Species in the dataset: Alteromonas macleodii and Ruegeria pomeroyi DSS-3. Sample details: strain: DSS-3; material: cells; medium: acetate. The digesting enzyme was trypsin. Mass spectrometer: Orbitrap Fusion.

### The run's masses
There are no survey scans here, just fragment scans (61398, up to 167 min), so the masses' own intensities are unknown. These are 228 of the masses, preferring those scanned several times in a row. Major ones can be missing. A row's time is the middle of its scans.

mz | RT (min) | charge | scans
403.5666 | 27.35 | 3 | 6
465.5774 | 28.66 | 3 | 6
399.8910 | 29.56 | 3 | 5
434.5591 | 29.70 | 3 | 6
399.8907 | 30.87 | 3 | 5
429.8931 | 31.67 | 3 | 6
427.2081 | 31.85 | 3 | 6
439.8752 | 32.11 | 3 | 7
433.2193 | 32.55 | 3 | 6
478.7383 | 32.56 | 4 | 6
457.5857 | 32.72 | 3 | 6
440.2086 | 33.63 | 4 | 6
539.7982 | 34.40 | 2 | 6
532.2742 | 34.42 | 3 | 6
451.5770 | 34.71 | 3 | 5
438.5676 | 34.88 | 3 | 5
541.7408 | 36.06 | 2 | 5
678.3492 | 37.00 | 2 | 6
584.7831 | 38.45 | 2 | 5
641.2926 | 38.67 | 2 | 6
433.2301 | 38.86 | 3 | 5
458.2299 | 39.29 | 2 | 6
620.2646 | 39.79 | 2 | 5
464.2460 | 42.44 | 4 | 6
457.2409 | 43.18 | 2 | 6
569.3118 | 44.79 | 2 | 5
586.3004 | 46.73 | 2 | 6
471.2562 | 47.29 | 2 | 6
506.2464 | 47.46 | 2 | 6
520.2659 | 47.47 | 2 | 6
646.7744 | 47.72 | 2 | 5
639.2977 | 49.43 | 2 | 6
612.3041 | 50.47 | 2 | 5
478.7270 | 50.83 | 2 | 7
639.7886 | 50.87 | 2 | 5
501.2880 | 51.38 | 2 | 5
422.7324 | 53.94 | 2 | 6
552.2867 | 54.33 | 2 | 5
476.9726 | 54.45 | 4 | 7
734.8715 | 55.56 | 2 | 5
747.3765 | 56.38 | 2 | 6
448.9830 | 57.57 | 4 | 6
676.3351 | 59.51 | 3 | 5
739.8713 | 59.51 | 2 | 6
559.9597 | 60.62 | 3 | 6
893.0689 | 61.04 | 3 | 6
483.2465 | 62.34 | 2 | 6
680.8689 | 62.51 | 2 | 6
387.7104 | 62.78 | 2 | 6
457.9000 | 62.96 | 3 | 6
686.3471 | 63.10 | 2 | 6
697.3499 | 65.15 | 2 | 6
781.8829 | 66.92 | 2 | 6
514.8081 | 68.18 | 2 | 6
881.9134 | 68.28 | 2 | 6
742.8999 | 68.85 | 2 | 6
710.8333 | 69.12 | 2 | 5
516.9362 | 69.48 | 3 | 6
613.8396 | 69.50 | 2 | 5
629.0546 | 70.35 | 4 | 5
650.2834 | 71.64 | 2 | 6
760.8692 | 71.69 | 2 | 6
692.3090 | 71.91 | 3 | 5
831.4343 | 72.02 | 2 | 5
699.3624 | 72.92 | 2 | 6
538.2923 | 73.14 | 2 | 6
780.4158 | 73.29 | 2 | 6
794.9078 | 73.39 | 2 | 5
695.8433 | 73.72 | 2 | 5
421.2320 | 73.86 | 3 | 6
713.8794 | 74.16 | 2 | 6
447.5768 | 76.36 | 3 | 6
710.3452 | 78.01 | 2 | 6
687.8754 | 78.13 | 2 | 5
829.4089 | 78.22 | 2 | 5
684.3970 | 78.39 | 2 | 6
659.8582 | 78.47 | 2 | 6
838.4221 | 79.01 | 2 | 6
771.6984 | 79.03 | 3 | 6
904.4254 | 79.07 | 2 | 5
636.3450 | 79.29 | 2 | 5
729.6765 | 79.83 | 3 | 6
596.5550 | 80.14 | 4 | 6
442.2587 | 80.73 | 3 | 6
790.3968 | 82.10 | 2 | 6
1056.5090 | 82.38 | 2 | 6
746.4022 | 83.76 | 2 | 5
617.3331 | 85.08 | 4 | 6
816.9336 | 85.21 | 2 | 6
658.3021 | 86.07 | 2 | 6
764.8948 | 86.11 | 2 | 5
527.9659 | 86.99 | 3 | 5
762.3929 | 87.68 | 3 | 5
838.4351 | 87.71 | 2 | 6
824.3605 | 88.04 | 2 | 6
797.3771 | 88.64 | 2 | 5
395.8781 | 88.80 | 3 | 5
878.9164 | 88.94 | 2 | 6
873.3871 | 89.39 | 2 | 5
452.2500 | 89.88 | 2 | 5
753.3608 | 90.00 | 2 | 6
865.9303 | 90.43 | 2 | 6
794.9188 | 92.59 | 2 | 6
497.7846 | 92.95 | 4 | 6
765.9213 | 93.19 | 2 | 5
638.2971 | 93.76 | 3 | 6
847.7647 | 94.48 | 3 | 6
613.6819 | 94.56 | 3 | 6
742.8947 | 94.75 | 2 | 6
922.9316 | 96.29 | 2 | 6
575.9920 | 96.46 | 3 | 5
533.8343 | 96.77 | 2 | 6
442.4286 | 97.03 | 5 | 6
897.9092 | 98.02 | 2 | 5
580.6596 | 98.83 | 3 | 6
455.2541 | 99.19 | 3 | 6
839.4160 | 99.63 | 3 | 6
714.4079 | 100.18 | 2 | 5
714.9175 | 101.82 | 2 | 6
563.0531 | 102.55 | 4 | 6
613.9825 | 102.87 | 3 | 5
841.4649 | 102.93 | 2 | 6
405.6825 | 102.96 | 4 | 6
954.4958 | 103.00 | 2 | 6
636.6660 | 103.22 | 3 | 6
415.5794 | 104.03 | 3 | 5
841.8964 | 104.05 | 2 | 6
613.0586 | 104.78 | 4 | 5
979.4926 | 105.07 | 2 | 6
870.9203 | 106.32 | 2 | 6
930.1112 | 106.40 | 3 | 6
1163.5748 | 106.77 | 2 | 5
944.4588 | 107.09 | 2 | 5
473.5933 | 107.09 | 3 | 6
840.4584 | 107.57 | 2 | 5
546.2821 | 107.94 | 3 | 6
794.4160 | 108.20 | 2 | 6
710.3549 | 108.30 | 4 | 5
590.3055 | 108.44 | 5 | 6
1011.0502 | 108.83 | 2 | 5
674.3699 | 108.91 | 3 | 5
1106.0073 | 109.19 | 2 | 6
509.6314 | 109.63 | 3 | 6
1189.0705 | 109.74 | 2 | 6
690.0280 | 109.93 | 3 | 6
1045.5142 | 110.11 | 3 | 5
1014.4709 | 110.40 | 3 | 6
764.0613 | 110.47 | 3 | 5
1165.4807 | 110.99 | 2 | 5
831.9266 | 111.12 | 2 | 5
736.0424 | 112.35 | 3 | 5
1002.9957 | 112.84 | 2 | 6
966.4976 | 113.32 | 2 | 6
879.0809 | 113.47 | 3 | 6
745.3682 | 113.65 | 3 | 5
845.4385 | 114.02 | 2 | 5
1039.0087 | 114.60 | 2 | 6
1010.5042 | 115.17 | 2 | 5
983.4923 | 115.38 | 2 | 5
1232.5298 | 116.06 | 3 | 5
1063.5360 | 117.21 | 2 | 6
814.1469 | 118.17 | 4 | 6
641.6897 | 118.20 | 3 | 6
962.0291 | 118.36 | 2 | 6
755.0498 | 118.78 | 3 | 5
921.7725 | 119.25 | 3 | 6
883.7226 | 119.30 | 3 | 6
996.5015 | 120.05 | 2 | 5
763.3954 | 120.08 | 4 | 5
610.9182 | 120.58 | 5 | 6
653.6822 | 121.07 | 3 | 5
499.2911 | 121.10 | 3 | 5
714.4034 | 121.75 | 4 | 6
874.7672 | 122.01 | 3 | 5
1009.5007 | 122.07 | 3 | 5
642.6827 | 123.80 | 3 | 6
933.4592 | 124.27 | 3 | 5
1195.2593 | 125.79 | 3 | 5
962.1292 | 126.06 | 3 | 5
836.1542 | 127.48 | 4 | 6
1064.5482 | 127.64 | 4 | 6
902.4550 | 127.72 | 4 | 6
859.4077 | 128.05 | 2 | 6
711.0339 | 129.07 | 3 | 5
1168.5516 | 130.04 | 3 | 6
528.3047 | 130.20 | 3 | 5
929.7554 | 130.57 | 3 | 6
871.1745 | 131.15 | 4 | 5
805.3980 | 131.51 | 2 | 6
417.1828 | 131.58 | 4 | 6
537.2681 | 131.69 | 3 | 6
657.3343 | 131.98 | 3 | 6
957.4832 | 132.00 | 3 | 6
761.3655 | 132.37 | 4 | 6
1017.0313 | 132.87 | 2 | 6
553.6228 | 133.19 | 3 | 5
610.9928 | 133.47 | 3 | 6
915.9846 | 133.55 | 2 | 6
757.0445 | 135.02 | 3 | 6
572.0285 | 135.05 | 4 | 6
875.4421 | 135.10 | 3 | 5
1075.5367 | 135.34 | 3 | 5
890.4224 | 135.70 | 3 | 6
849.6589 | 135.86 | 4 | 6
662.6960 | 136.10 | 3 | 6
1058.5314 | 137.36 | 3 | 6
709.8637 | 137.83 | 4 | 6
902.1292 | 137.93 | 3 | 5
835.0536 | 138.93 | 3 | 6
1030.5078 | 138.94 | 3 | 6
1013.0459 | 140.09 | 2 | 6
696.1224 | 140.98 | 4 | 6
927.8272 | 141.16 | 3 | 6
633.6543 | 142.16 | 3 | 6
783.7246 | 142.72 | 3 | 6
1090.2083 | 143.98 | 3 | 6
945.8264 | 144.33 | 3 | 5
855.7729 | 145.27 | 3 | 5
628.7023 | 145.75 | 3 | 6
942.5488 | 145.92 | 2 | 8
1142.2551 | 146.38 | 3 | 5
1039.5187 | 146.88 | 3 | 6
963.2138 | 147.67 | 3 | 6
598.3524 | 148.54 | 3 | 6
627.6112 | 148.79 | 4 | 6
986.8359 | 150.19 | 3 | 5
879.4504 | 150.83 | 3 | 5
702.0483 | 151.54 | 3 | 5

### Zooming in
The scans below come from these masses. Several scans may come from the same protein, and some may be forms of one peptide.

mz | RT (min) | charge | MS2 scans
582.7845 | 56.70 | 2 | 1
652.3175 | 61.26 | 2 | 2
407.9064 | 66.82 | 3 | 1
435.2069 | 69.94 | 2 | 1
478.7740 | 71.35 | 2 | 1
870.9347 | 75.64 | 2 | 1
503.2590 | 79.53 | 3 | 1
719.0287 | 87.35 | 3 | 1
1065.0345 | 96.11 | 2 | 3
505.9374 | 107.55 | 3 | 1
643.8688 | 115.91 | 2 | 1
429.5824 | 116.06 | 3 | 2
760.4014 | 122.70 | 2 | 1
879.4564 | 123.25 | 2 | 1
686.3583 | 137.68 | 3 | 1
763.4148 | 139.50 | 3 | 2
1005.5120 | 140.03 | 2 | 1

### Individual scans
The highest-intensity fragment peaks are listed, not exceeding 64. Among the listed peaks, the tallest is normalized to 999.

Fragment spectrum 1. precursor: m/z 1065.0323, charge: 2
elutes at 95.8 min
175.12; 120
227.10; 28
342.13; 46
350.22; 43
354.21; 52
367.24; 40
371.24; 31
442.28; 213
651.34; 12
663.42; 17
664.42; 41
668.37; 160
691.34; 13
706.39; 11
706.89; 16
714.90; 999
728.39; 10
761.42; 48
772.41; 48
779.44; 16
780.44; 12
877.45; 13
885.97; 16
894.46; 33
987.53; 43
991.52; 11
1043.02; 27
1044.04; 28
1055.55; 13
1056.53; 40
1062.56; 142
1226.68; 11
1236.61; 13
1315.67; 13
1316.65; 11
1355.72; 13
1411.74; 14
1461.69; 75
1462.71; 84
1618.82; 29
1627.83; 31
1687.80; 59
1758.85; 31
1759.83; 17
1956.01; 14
Possible identities: none found

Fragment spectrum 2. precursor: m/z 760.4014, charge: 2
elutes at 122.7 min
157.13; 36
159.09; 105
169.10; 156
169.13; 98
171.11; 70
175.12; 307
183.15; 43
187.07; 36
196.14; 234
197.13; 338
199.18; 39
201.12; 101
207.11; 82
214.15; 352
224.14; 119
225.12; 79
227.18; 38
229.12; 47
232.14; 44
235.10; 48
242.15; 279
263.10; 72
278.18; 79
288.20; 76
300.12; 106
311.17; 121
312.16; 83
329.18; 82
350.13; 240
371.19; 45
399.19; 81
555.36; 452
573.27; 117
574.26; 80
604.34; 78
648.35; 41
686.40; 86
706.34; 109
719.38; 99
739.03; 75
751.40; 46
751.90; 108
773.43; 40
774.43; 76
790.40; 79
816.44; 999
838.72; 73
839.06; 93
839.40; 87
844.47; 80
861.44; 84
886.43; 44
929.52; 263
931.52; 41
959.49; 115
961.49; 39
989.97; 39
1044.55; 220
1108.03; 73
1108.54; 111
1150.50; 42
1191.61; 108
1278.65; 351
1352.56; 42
Possible identities: {"QLSFDLPAMTALGR": "near certain, 99%"}
From: Chromosomal replication initiator protein DnaA domain-containing protein (SPO1118, Q5LUD6)
Labelled peaks:
175.12: y1 +R
232.14: y2 +G
648.35: y6
719.38: y7 +A
816.44: y8 +P
929.52: y9 +L
1044.55: y10 +D
1191.61: y11 +F
1278.65: y12 +S
242.15: b2 +QL
329.18: b3 +S
224.14: b2-H2O
225.12: b2-NH3
311.17: b3-H2O
312.16: b3-NH3
573.27: b5-H2O
574.26: b5-NH3
214.15: a2
751.40: precursor-H2O^2
169.10: internal-PA
171.11: internal-LG
201.12: internal-LS
207.11: internal-SF-CO
229.12: internal-DL
235.10: internal-SF
263.10: internal-FD
350.13: internal-SFD

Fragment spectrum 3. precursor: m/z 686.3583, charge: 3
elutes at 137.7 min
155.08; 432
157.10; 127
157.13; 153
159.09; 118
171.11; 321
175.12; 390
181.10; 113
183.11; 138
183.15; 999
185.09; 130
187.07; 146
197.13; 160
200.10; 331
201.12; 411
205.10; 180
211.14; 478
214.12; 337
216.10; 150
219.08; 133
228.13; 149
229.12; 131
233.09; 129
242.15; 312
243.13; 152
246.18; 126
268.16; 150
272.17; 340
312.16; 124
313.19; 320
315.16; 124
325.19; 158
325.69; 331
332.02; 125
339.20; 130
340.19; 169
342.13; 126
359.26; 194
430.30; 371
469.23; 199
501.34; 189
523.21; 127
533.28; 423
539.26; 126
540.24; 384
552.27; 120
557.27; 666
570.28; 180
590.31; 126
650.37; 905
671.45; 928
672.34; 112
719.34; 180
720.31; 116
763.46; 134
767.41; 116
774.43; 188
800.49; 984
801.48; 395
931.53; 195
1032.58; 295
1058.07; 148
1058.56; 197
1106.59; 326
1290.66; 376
Possible identities: {"VNTNQPIEETMEGLAALVK": "near certain, 99%"}
From: Oxidoreductase, aldo/keto reductase family (SPOA0345, Q5LKN6)
Labelled peaks:
246.18: y2 +VK
359.26: y3 +L
430.30: y4 +A
501.34: y5 +A
671.45: y7 +GL
800.49: y8 +E
931.53: y9 +M
1032.58: y10 +T
1290.66: y12 +EE
214.12: b2 +VN
315.16: b3 +T
557.27: b5 +NQ
767.41: b7 +PI
539.26: b5-H2O
540.24: b5-NH3
242.15: internal-GLA
313.19: internal-GLAA
339.20: internal-QPI
340.19: internal-PIE
469.23: internal-PIEE
570.28: internal-PIEET

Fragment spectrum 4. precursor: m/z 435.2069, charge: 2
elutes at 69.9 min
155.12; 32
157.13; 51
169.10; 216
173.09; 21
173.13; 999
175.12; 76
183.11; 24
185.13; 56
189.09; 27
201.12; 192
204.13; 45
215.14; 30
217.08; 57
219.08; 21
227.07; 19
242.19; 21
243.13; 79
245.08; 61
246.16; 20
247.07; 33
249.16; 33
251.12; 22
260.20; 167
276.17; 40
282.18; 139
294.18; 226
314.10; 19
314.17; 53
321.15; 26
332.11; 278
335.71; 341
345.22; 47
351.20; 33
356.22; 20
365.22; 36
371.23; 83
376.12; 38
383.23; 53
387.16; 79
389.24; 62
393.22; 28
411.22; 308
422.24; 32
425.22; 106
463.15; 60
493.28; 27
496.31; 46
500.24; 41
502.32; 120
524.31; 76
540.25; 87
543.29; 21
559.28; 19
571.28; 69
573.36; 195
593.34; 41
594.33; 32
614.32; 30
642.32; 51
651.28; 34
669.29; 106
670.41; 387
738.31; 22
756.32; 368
Possible identities: {"LSEDMFK": "near certain, 99%"}
From: TRAP transporter large permease protein (SPO3663, Q5LMA0)
Labelled peaks:
294.18: y2 +FK
425.22: y3 +M
540.25: y4 +D
669.29: y5 +E
756.32: y6 +S
201.12: b2 +LS
276.17: y2-H2O
651.28: y5-H2O
738.31: y6-H2O
183.11: b2-H2O
173.13: a2
314.10: internal-SED-H2O
332.11: internal-SED
376.12: internal-EDM
463.15: internal-SEDM
Looks chimeric with: TVPAIELK/2 at m/z 435.77, with y2 260.20, y3 389.24, y4 502.32, y5 573.36, y6 670.41

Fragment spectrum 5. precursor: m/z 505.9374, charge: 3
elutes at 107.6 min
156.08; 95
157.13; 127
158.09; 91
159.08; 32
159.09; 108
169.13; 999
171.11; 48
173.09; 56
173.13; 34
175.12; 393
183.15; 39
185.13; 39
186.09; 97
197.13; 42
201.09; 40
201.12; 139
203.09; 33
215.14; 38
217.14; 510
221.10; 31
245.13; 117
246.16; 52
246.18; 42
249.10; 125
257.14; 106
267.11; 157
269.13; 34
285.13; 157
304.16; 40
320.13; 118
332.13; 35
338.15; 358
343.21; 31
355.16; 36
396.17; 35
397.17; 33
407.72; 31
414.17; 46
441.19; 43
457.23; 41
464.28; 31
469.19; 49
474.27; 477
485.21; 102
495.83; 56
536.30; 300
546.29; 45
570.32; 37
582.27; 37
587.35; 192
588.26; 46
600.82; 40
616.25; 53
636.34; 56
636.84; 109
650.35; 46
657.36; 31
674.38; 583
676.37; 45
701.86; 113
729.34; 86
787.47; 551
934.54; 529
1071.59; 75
Possible identities: {"LMAEHFLSLGLER": "near certain, 99%"}
From: Transcriptional regulator, LacI family (SPOA0252, Q5LKX7)
Labelled peaks:
175.12: y1 +R
304.16: y2 +E
474.27: y4 +GL
587.35: y5 +L
674.38: y6 +S
787.47: y7 +L
934.54: y8 +F
1071.59: y9 +H
536.30: y9^2
600.82: y10^2 +E
636.34: y11^2 +A
701.86: y12^2 +M
245.13: b2 +LM
582.27: b5 +AEH
729.34: b6 +F
158.09: y1-NH3
657.36: y6-NH3
217.14: a2
171.11: internal-LG
173.09: internal-AE-CO
173.13: internal-LS-CO
201.09: internal-AE
201.12: internal-LS
203.09: internal-MA
249.10: internal-EH-H2O
257.14: internal-HF-CO
267.11: internal-EH
285.13: internal-HF
320.13: internal-AEH-H2O
332.13: internal-MAE
338.15: internal-AEH
469.19: internal-MAEH
485.21: internal-AEHF

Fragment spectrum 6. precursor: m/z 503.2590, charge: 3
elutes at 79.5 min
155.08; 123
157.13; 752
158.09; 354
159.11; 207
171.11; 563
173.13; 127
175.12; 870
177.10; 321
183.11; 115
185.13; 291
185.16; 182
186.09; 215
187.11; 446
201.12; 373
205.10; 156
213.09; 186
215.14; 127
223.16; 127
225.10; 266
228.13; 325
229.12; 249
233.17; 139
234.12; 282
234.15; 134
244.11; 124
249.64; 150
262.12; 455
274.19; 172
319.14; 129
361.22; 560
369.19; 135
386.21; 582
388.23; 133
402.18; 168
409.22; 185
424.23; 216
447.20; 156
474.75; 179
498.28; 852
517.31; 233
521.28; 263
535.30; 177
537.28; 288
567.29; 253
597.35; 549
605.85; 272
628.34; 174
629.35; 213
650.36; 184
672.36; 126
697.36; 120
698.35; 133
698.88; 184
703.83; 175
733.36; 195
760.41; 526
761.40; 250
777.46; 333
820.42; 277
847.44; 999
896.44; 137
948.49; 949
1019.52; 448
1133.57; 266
Possible identities: {"IGGFNATSYVHSVR": "near certain, 99%"}
From: Transcriptional regulator, LacI family (SPOA0252, Q5LKX7)
Labelled peaks:
175.12: y1 +R
274.19: y2 +V
361.22: y3 +S
498.28: y4 +H
249.64: y4^2
597.35: y5 +V
760.41: y6 +Y
847.44: y7 +S
424.23: y7^2
948.49: y8 +T
474.75: y8^2
1019.52: y9 +A
1133.57: y10 +N
567.29: y10^2
171.11: b2 +IG
228.13: b3 +G
158.09: y1-NH3
159.11: internal-SV-CO
177.10: internal-GF-CO
186.09: internal-NA
187.11: internal-SV
205.10: internal-GF
225.10: internal-HS
234.12: internal-FN-CO
262.12: internal-FN
319.14: internal-GFN

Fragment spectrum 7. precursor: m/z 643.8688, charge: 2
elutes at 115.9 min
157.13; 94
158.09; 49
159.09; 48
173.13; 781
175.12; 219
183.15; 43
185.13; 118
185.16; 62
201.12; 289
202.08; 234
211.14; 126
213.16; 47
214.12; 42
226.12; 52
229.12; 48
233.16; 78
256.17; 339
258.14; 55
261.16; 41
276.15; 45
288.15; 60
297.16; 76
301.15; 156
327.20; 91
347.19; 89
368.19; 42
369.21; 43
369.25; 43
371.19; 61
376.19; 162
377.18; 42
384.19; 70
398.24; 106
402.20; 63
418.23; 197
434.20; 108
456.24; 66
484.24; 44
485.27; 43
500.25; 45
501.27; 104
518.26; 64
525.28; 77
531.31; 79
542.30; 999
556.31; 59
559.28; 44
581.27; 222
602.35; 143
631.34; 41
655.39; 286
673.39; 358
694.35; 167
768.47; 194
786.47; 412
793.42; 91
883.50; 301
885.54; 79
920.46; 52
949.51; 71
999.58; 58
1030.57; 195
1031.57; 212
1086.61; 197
Possible identities: {"SISNVIAAIAAEK": "near certain, 99%"}
From: Oxidoreductase, aldo/keto reductase family (SPOA0345, Q5LKN6)
Labelled peaks:
276.15: y2 +EK
347.19: y3 +A
418.23: y4 +A
531.31: y5 +I
602.35: y6 +A
673.39: y7 +A
786.47: y8 +I
885.54: y9 +V
999.58: y10 +N
1086.61: y11 +S
201.12: b2 +SI
288.15: b3 +S
402.20: b4 +N
501.27: b5 +V
258.14: y2-H2O
384.19: b4-H2O
484.24: b5-NH3
173.13: a2
157.13: internal-IA-CO
185.13: internal-IA
185.16: internal-VI-CO
202.08: internal-SN
213.16: internal-VI
214.12: internal-NV
301.15: internal-SNV
327.20: internal-NVI
369.25: internal-IAAI
398.24: internal-NVIA
Looks chimeric with: AALFDLLPAGAAR/2 at m/z 643.37, with y1 175.12, b3 256.17, b5 518.26, y6 542.30, b6 631.34, y7 655.39, y8 768.47, y9 883.50, y10 1030.57

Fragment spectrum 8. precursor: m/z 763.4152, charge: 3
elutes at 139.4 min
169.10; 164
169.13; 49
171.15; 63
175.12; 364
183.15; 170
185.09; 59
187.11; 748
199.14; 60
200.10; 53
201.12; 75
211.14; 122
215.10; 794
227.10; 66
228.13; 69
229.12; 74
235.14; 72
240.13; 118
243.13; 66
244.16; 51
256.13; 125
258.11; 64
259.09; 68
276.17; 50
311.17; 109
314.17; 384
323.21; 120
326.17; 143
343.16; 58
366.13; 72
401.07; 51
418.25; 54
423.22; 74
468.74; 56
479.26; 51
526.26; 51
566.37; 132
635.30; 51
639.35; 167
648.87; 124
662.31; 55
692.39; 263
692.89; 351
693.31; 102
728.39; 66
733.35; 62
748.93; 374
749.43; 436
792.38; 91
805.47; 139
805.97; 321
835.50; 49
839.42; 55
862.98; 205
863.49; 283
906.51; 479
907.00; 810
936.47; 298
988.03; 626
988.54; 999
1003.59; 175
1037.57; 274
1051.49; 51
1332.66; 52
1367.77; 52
Possible identities: {"DVVYSDILSAINSELRPAGLR": "very likely, 90%"}
From: Transcriptional regulator, LacI family (SPOA0252, Q5LKX7)
Labelled peaks:
175.12: y1 +R
648.87: y12^2
692.39: y13^2 +S
748.93: y14^2 +L
805.47: y15^2 +I
862.98: y16^2 +D
906.51: y17^2 +S
988.03: y18^2 +Y
1037.57: y19^2 +V
215.10: b2 +DV
314.17: b3 +V
792.38: b7
187.11: a2
169.10: internal-PA
171.15: internal-VV-CO
199.14: internal-VV
201.12: internal-LS
228.13: internal-IN
229.12: internal-DI
243.13: internal-EL
366.13: internal-YSD
692.89: y13^2 13C
749.43: y14^2 13C
863.49: y16^2 13C
907.00: y17^2 13C
988.54: y18^2 13C

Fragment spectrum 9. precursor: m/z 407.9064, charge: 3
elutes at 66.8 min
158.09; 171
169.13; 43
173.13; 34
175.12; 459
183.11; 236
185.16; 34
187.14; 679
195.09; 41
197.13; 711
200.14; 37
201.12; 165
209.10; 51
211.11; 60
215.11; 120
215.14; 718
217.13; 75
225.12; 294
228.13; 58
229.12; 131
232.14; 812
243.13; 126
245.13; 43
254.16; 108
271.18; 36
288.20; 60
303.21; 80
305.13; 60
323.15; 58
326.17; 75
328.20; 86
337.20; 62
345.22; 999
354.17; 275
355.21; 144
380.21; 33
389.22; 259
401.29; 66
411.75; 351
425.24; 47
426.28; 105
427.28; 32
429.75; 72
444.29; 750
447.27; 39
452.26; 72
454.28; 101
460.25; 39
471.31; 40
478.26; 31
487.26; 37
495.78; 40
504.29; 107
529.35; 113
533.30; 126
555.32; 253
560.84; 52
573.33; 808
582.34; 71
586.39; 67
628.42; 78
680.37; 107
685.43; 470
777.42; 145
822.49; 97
Possible identities: {"TLNAHGVQLIR": "near certain, 99%"}
From: Transcriptional regulator, LacI family (SPOA0252, Q5LKX7)
Labelled peaks:
175.12: y1 +R
288.20: y2 +I
401.29: y3 +L
529.35: y4 +Q
628.42: y5 +V
685.43: y6 +G
822.49: y7 +H
411.75: y7^2
447.27: y8^2 +A
504.29: y9^2 +N
560.84: y10^2 +L
215.14: b2 +TL
158.09: y1-NH3
271.18: y2-NH3
495.78: y9-NH3^2
197.13: b2-H2O
187.14: a2
323.15: internal-NAH

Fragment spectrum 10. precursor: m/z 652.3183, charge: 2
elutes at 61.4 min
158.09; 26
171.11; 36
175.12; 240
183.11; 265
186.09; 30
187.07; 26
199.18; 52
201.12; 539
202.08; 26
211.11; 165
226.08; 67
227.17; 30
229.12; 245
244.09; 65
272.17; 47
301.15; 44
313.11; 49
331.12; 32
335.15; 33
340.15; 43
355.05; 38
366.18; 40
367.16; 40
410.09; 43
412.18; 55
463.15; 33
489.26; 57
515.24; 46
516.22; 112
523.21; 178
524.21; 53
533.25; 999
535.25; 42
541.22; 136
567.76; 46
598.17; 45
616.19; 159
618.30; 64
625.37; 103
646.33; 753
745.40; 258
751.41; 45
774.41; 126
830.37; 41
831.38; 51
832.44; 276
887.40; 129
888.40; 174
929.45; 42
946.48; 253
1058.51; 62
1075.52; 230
Possible identities: {"EVENSVLPTC[Carbamidomethyl]R": "near certain, 99%"}
From: Oxidoreductase, aldo/keto reductase family (SPOA0345, Q5LKN6)
Labelled peaks:
175.12: y1 +R
335.15: y2 +C[Carbamidomethyl]
533.25: y4 +PT
646.33: y5 +L
745.40: y6 +V
832.44: y7 +S
946.48: y8 +N
1075.52: y9 +E
229.12: b2 +EV
158.09: y1-NH3
515.24: y4-H2O
516.22: y4-NH3
929.45: y8-NH3
211.11: b2-H2O
340.15: b3-H2O
541.22: b5-H2O
201.12: a2
202.08: internal-NS
226.08: internal-EN-H2O
244.09: internal-EN
301.15: internal-NSV
313.11: internal-ENS-H2O
331.12: internal-ENS
Looks chimeric with: LDGQGPDEGAWR/2 at m/z 650.80, with y4 489.26, y5 618.30, y7 830.37, y8 887.40

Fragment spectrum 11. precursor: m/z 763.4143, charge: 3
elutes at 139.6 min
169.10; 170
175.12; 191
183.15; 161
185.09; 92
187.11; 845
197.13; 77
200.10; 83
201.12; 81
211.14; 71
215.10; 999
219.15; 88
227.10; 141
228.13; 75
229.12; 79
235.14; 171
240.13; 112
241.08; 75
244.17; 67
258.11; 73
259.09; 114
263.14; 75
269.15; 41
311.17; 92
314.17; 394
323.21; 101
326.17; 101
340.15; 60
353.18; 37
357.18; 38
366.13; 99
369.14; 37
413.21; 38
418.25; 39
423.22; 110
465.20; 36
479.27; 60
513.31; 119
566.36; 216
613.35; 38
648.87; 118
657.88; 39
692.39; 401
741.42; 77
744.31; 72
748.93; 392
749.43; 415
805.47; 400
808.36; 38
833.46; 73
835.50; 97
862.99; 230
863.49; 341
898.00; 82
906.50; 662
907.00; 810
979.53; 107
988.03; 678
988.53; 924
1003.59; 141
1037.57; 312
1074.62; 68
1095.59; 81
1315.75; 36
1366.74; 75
Same precursor as scan 8 and at about the same time. Recurring here: scan 8's y12^2, y13^2, y14^2, y15^2, y16^2, y17^2, y18^2 and y19^2.
Possible identities: {"DVVYSDILSAINSELRPAGLR": "near certain, 99%"}
From: Transcriptional regulator, LacI family (SPOA0252, Q5LKX7)
Labelled peaks:
175.12: y1 +R
513.31: y5
613.35: y11^2
648.87: y12^2 +A
692.39: y13^2 +S
748.93: y14^2 +L
805.47: y15^2 +I
862.99: y16^2 +D
906.50: y17^2 +S
988.03: y18^2 +Y
1037.57: y19^2 +V
215.10: b2 +DV
314.17: b3 +V
1095.59: y10-NH3
1366.74: y13-NH3
979.53: y18-NH3^2
187.11: a2
169.10: internal-PA
201.12: internal-LS
228.13: internal-IN
229.12: internal-DI
235.14: internal-VY-CO
263.14: internal-VY
366.13: internal-YSD
465.20: internal-VYSD
749.43: y14^2 13C
863.49: y16^2 13C
907.00: y17^2 13C
988.53: y18^2 13C

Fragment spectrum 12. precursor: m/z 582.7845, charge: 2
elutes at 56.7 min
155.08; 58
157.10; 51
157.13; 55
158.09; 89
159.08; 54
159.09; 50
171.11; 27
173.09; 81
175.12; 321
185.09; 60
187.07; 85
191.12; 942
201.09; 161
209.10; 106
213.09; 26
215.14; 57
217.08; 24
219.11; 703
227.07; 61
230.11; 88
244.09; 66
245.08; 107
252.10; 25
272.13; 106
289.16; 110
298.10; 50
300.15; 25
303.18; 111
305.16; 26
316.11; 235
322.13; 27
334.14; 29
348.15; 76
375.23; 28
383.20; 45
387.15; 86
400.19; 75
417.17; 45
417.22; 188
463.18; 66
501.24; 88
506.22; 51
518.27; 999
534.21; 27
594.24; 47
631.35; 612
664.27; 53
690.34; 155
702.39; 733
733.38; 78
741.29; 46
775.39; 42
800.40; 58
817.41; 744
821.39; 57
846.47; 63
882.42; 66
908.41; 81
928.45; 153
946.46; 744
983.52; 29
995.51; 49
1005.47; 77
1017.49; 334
Possible identities: {"FAEDAITQNR": "near certain, 99%"}
From: Oxidoreductase, aldo/keto reductase family (SPOA0345, Q5LKN6)
Labelled peaks:
175.12: y1 +R
289.16: y2 +N
417.22: y3 +Q
518.27: y4 +T
631.35: y5 +I
702.39: y6 +A
817.41: y7 +D
946.46: y8 +E
1017.49: y9 +A
219.11: b2 +FA
348.15: b3 +E
463.18: b4 +D
158.09: y1-NH3
272.13: y2-NH3
400.19: y3-NH3
501.24: y4-NH3
928.45: y8-H2O
191.12: a2
159.08: internal-DA-CO
173.09: internal-AE-CO
187.07: internal-DA
201.09: internal-AE
215.14: internal-IT
217.08: internal-ED-CO
227.07: internal-ED-H2O
230.11: internal-TQ
245.08: internal-ED
298.10: internal-AED-H2O
300.15: internal-DAI
316.11: internal-AED
387.15: internal-AEDA

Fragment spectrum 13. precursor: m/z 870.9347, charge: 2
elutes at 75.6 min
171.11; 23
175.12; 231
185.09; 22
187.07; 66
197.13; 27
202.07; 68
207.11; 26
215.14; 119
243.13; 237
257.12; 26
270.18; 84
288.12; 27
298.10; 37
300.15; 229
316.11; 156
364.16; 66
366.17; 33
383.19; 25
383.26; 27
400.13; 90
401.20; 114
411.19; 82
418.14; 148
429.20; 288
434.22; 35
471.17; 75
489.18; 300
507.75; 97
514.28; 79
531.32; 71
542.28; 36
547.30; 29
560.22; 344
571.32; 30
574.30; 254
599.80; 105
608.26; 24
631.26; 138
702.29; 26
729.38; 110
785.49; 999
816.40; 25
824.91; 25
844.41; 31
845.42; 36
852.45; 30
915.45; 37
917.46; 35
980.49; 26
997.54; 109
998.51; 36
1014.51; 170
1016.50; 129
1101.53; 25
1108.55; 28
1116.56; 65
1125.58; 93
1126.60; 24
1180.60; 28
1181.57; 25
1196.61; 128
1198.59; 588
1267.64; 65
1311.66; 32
Possible identities: {"LEGEIPSPTNQPLGC[Carbamidomethyl]K via the M+1 peak": "near certain, 99%"}
From: Oligopeptide ABC transporter, ATP-binding protein (SPO0702, Q5LVJ9)
Labelled peaks:
364.16: y3 +GC[Carbamidomethyl]K
574.30: y5 +PL
816.40: y7 +NQ
1014.51: y9 +PT
507.75: y9^2
1101.53: y10 +S
1198.59: y11 +P
599.80: y11^2
1311.66: y12 +I
243.13: b2 +LE
300.15: b3 +G
429.20: b4 +E
542.28: b5 +I
1181.57: y11-NH3
411.19: b4-H2O
215.14: a2
514.28: a5
298.10: internal-EGE-H2O
316.11: internal-EGE
383.19: internal-PSPT

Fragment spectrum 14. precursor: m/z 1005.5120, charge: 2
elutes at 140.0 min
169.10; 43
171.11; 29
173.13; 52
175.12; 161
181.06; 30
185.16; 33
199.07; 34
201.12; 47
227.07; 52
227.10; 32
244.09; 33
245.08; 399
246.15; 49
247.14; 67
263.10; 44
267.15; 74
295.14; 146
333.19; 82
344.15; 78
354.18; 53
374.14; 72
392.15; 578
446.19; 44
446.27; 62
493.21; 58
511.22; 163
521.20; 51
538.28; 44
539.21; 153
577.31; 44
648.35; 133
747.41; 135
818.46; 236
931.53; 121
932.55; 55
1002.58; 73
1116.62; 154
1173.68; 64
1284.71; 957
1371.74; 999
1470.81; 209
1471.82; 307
Possible identities: {"EDFFVSPANALAVAMISAR via the M+1 peak": "near certain, 99%"}
From: Chromosomal replication initiator protein DnaA domain-containing protein (SPO1118, Q5LUD6)
Labelled peaks:
175.12: y1 +R
246.15: y2 +A
333.19: y3 +S
446.27: y4 +I
577.31: y5 +M
648.35: y6 +A
747.41: y7 +V
818.46: y8 +A
931.53: y9 +L
1002.58: y10 +A
1116.62: y11 +N
1284.71: y13 +PA
1371.74: y14 +S
1470.81: y15 +V
245.08: b2 +ED
392.15: b3 +F
539.21: b4 +F
227.07: b2-H2O
374.14: b3-H2O
521.20: b4-H2O
511.22: a4
169.10: internal-PA
171.11: internal-AV
173.13: internal-IS-CO
201.12: internal-IS
247.14: internal-FV
263.10: internal-DF
267.15: internal-FF-CO
295.14: internal-FF
354.18: internal-PANA
1471.82: y15 13C

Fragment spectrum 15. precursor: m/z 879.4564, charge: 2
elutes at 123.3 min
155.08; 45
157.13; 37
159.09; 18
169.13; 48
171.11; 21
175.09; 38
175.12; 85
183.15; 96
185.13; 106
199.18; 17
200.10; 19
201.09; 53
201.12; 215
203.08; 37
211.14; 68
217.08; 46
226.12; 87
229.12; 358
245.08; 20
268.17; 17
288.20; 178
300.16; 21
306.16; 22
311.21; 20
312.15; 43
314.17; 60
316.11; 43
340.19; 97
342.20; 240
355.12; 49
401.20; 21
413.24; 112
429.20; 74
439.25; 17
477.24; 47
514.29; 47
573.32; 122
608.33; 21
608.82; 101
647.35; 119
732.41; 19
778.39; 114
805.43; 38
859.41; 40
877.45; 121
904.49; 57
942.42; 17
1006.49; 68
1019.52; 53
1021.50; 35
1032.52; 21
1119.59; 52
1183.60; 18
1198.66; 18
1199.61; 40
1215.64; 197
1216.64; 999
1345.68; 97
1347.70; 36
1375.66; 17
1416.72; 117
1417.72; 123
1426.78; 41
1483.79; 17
Possible identities: {"DIIAEPLEVMGLTNSR": "near certain, 99%"}
From: Oligopeptide ABC transporter, ATP-binding protein (SPO0702, Q5LVJ9)
Labelled peaks:
175.12: y1 +R
477.24: y4 +TNS
647.35: y6 +GL
778.39: y7 +M
877.45: y8 +V
1006.49: y9 +E
1216.64: y11 +PL
608.82: y11^2
1345.68: y12 +E
1416.72: y13 +A
229.12: b2 +DI
342.20: b3 +I
413.24: b4 +A
1199.61: y11-NH3
201.12: a2
157.13: internal-IA-CO
171.11: internal-GL
183.15: internal-PL-CO
185.13: internal-IA
201.09: internal-AE
211.14: internal-PL
314.17: internal-IAE
340.19: internal-EPL
439.25: internal-PLEV
1417.72: y13 13C

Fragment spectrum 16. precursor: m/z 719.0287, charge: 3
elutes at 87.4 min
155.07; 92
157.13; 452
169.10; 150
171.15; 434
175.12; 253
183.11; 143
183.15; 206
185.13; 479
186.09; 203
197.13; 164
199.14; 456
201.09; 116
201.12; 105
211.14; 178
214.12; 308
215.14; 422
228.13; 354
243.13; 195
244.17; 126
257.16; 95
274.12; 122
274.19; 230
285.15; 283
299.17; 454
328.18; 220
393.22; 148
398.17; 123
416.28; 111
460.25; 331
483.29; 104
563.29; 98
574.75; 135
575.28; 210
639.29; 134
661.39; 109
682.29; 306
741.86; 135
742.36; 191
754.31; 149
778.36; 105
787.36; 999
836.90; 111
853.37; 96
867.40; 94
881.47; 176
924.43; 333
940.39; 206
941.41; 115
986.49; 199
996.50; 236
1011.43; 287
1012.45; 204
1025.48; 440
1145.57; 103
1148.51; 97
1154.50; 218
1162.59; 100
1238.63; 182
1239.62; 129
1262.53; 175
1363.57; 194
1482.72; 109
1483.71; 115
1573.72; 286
Possible identities: {"ALLNAVPITGGHASYDDGEVR": "near certain, 99%"}
From: Oligopeptide ABC transporter, ATP-binding protein (SPO0702, Q5LVJ9)
Labelled peaks:
175.12: y1 +R
274.19: y2 +V
460.25: y4 +GE
575.28: y5 +D
853.37: y7 +YD
940.39: y8 +S
1011.43: y9 +A
574.75: y10^2 +H
1262.53: y12 +GG
1363.57: y13 +T
682.29: y13^2
1573.72: y15 +PI
787.36: y15^2
836.90: y16^2 +V
185.13: b2 +AL
483.29: b5 +LNA
257.16: y2-NH3
778.36: y15-H2O^2
157.13: a2
285.15: internal-NAV
299.17: internal-LNA
563.29: internal-PITGGH
Looks chimeric with: VVEIDGYSSAVGIK/2 at m/z 718.88, with b2 199.14, b3 328.18, y4 416.28, y7 661.39, y9 881.47, y10 996.50

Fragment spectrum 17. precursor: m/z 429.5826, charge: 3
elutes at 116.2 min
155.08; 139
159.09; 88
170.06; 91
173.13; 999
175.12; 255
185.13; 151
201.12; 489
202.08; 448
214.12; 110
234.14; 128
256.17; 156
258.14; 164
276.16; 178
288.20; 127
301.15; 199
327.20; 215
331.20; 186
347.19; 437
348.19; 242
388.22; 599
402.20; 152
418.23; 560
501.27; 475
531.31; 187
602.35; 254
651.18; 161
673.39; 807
Same neutral mass as scan 7, in a different charge state and at about the same time. The peaks in common include that scan's b4, b5, y2, y3, y4, y5, y6 and y7.
Possible identities: {"SISNVIAAIAAEK": "near certain, 99%"}
From: Oxidoreductase, aldo/keto reductase family (SPOA0345, Q5LKN6)
Labelled peaks:
276.16: y2 +EK
347.19: y3 +A
418.23: y4 +A
531.31: y5 +I
602.35: y6 +A
673.39: y7 +A
201.12: b2 +SI
402.20: b4 +SN
501.27: b5 +V
258.14: y2-H2O
173.13: a2
185.13: internal-IA
202.08: internal-SN
214.12: internal-NV
256.17: internal-IAA
301.15: internal-SNV
327.20: internal-NVI

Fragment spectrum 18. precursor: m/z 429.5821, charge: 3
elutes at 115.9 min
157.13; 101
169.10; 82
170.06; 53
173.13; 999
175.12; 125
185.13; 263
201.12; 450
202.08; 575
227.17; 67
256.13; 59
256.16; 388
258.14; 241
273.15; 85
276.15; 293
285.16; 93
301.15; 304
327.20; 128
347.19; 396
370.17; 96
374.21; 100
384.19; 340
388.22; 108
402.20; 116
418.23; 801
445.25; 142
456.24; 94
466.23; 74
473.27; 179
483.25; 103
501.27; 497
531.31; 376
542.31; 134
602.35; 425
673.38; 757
Same neutral mass as scan 7, in a different charge state and at about the same time. Shared peaks include scan 7's b4, b5, y2, y3, y4, y5, y6 and y7.
Possible identities: {"SISNVIAAIAAEK": "near certain, 99%"}
From: Oxidoreductase, aldo/keto reductase family (SPOA0345, Q5LKN6)
Labelled peaks:
276.15: y2 +EK
347.19: y3 +A
418.23: y4 +A
531.31: y5 +I
602.35: y6 +A
673.38: y7 +A
201.12: b2 +SI
402.20: b4 +SN
501.27: b5 +V
258.14: y2-H2O
384.19: b4-H2O
483.25: b5-H2O
173.13: a2
473.27: a5
157.13: internal-IA-CO
185.13: internal-IA
202.08: internal-SN
256.16: internal-IAA
301.15: internal-SNV
327.20: internal-NVI

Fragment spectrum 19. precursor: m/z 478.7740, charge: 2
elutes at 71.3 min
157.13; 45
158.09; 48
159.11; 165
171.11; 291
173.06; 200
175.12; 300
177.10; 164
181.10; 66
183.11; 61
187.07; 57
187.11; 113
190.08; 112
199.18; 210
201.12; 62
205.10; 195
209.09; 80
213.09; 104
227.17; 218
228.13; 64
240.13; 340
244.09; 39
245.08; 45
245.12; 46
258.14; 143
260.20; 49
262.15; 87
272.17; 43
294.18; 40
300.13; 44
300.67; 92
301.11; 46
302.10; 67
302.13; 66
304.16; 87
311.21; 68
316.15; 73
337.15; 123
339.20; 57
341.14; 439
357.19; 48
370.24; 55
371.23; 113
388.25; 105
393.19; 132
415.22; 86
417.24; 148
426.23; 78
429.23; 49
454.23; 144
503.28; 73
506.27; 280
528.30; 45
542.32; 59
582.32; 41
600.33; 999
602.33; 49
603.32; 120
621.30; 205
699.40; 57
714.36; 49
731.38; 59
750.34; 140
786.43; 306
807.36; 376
Possible identities: {"GISVPDQLK": "near certain, 99%"}
From: Transcriptional regulator, LacI family (SPOA0252, Q5LKX7)
Labelled peaks:
260.20: y2 +LK
388.25: y3 +Q
503.28: y4 +D
600.33: y5 +P
300.67: y5^2
699.40: y6 +V
786.43: y7 +S
171.11: b2 +GI
258.14: b3 +S
370.24: y3-H2O
371.23: y3-NH3
582.32: y5-H2O
240.13: b3-H2O
339.20: b4-H2O
341.14: internal-PDQ
454.23: internal-PDQL
Looks chimeric with: FGEDLMSR/2 at m/z 477.72, with y1 175.12, b2 205.10, y2 262.15, y3 393.19, y4 506.27, y5 621.30, y6 750.34, y7 807.36

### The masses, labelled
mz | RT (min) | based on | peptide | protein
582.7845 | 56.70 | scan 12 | FAEDAITQNR | Oxidoreductase, aldo/keto reductase family (Q5LKN6)
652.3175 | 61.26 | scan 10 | EVENSVLPTC[Carbamidomethyl]R | Oxidoreductase, aldo/keto reductase family (Q5LKN6)
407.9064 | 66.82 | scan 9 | TLNAHGVQLIR | Transcriptional regulator, LacI family (Q5LKX7)
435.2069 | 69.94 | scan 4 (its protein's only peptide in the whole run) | LSEDMFK | TRAP transporter large permease protein (Q5LMA0) (rests on one peptide)
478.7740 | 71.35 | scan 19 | GISVPDQLK | Transcriptional regulator, LacI family (Q5LKX7)
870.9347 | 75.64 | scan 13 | LEGEIPSPTNQPLGC[Carbamidomethyl]K via the M+1 peak | Oligopeptide ABC transporter, ATP-binding protein (Q5LVJ9)
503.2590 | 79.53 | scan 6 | IGGFNATSYVHSVR | Transcriptional regulator, LacI family (Q5LKX7)
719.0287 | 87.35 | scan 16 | ALLNAVPITGGHASYDDGEVR | Oligopeptide ABC transporter, ATP-binding protein (Q5LVJ9)
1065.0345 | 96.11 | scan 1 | unlabelled | -
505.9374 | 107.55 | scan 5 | LMAEHFLSLGLER | Transcriptional regulator, LacI family (Q5LKX7)
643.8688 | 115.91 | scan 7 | SISNVIAAIAAEK | Oxidoreductase, aldo/keto reductase family (Q5LKN6)
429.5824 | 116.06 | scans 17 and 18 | SISNVIAAIAAEK | Oxidoreductase, aldo/keto reductase family (Q5LKN6)
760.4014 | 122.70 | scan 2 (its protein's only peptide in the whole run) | QLSFDLPAMTALGR | Chromosomal replication initiator protein DnaA domain-containing protein (Q5LUD6) (rests on one peptide)
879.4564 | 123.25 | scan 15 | DIIAEPLEVMGLTNSR | Oligopeptide ABC transporter, ATP-binding protein (Q5LVJ9)
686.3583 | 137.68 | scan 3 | VNTNQPIEETMEGLAALVK | Oxidoreductase, aldo/keto reductase family (Q5LKN6)
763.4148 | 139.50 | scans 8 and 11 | DVVYSDILSAINSELRPAGLR | Transcriptional regulator, LacI family (Q5LKX7)
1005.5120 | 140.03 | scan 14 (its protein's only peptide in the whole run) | EDFFVSPANALAVAMISAR via the M+1 peak | Chromosomal replication initiator protein DnaA domain-containing protein (Q5LUD6) (rests on one peptide)

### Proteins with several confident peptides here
- Scans 2 and 14: 2 peptides of Chromosomal replication initiator protein DnaA domain-containing protein (SPO1118, Q5LUD6). These scans cover residues 4-36 of its 225 residues.
- Scans 3, 7, 10, 12, 17 and 18: 4 peptides of Oxidoreductase, aldo/keto reductase family (SPOA0345, Q5LKN6). These scans cover residues 125-143, 182-192 and 231-253 of its 327 residues.
- Scans 5, 6, 8, 9, 11 and 19: 5 peptides of Transcriptional regulator, LacI family (SPOA0252, Q5LKX7). These scans cover residues 82-102, 178-190, 214-224 and 273-295 of its 341 residues.
- Scans 13, 15 and 16: 3 peptides of Oligopeptide ABC transporter, ATP-binding protein (SPO0702, Q5LVJ9). These scans cover residues 60-80, 117-132 and 277-292 of its 328 residues.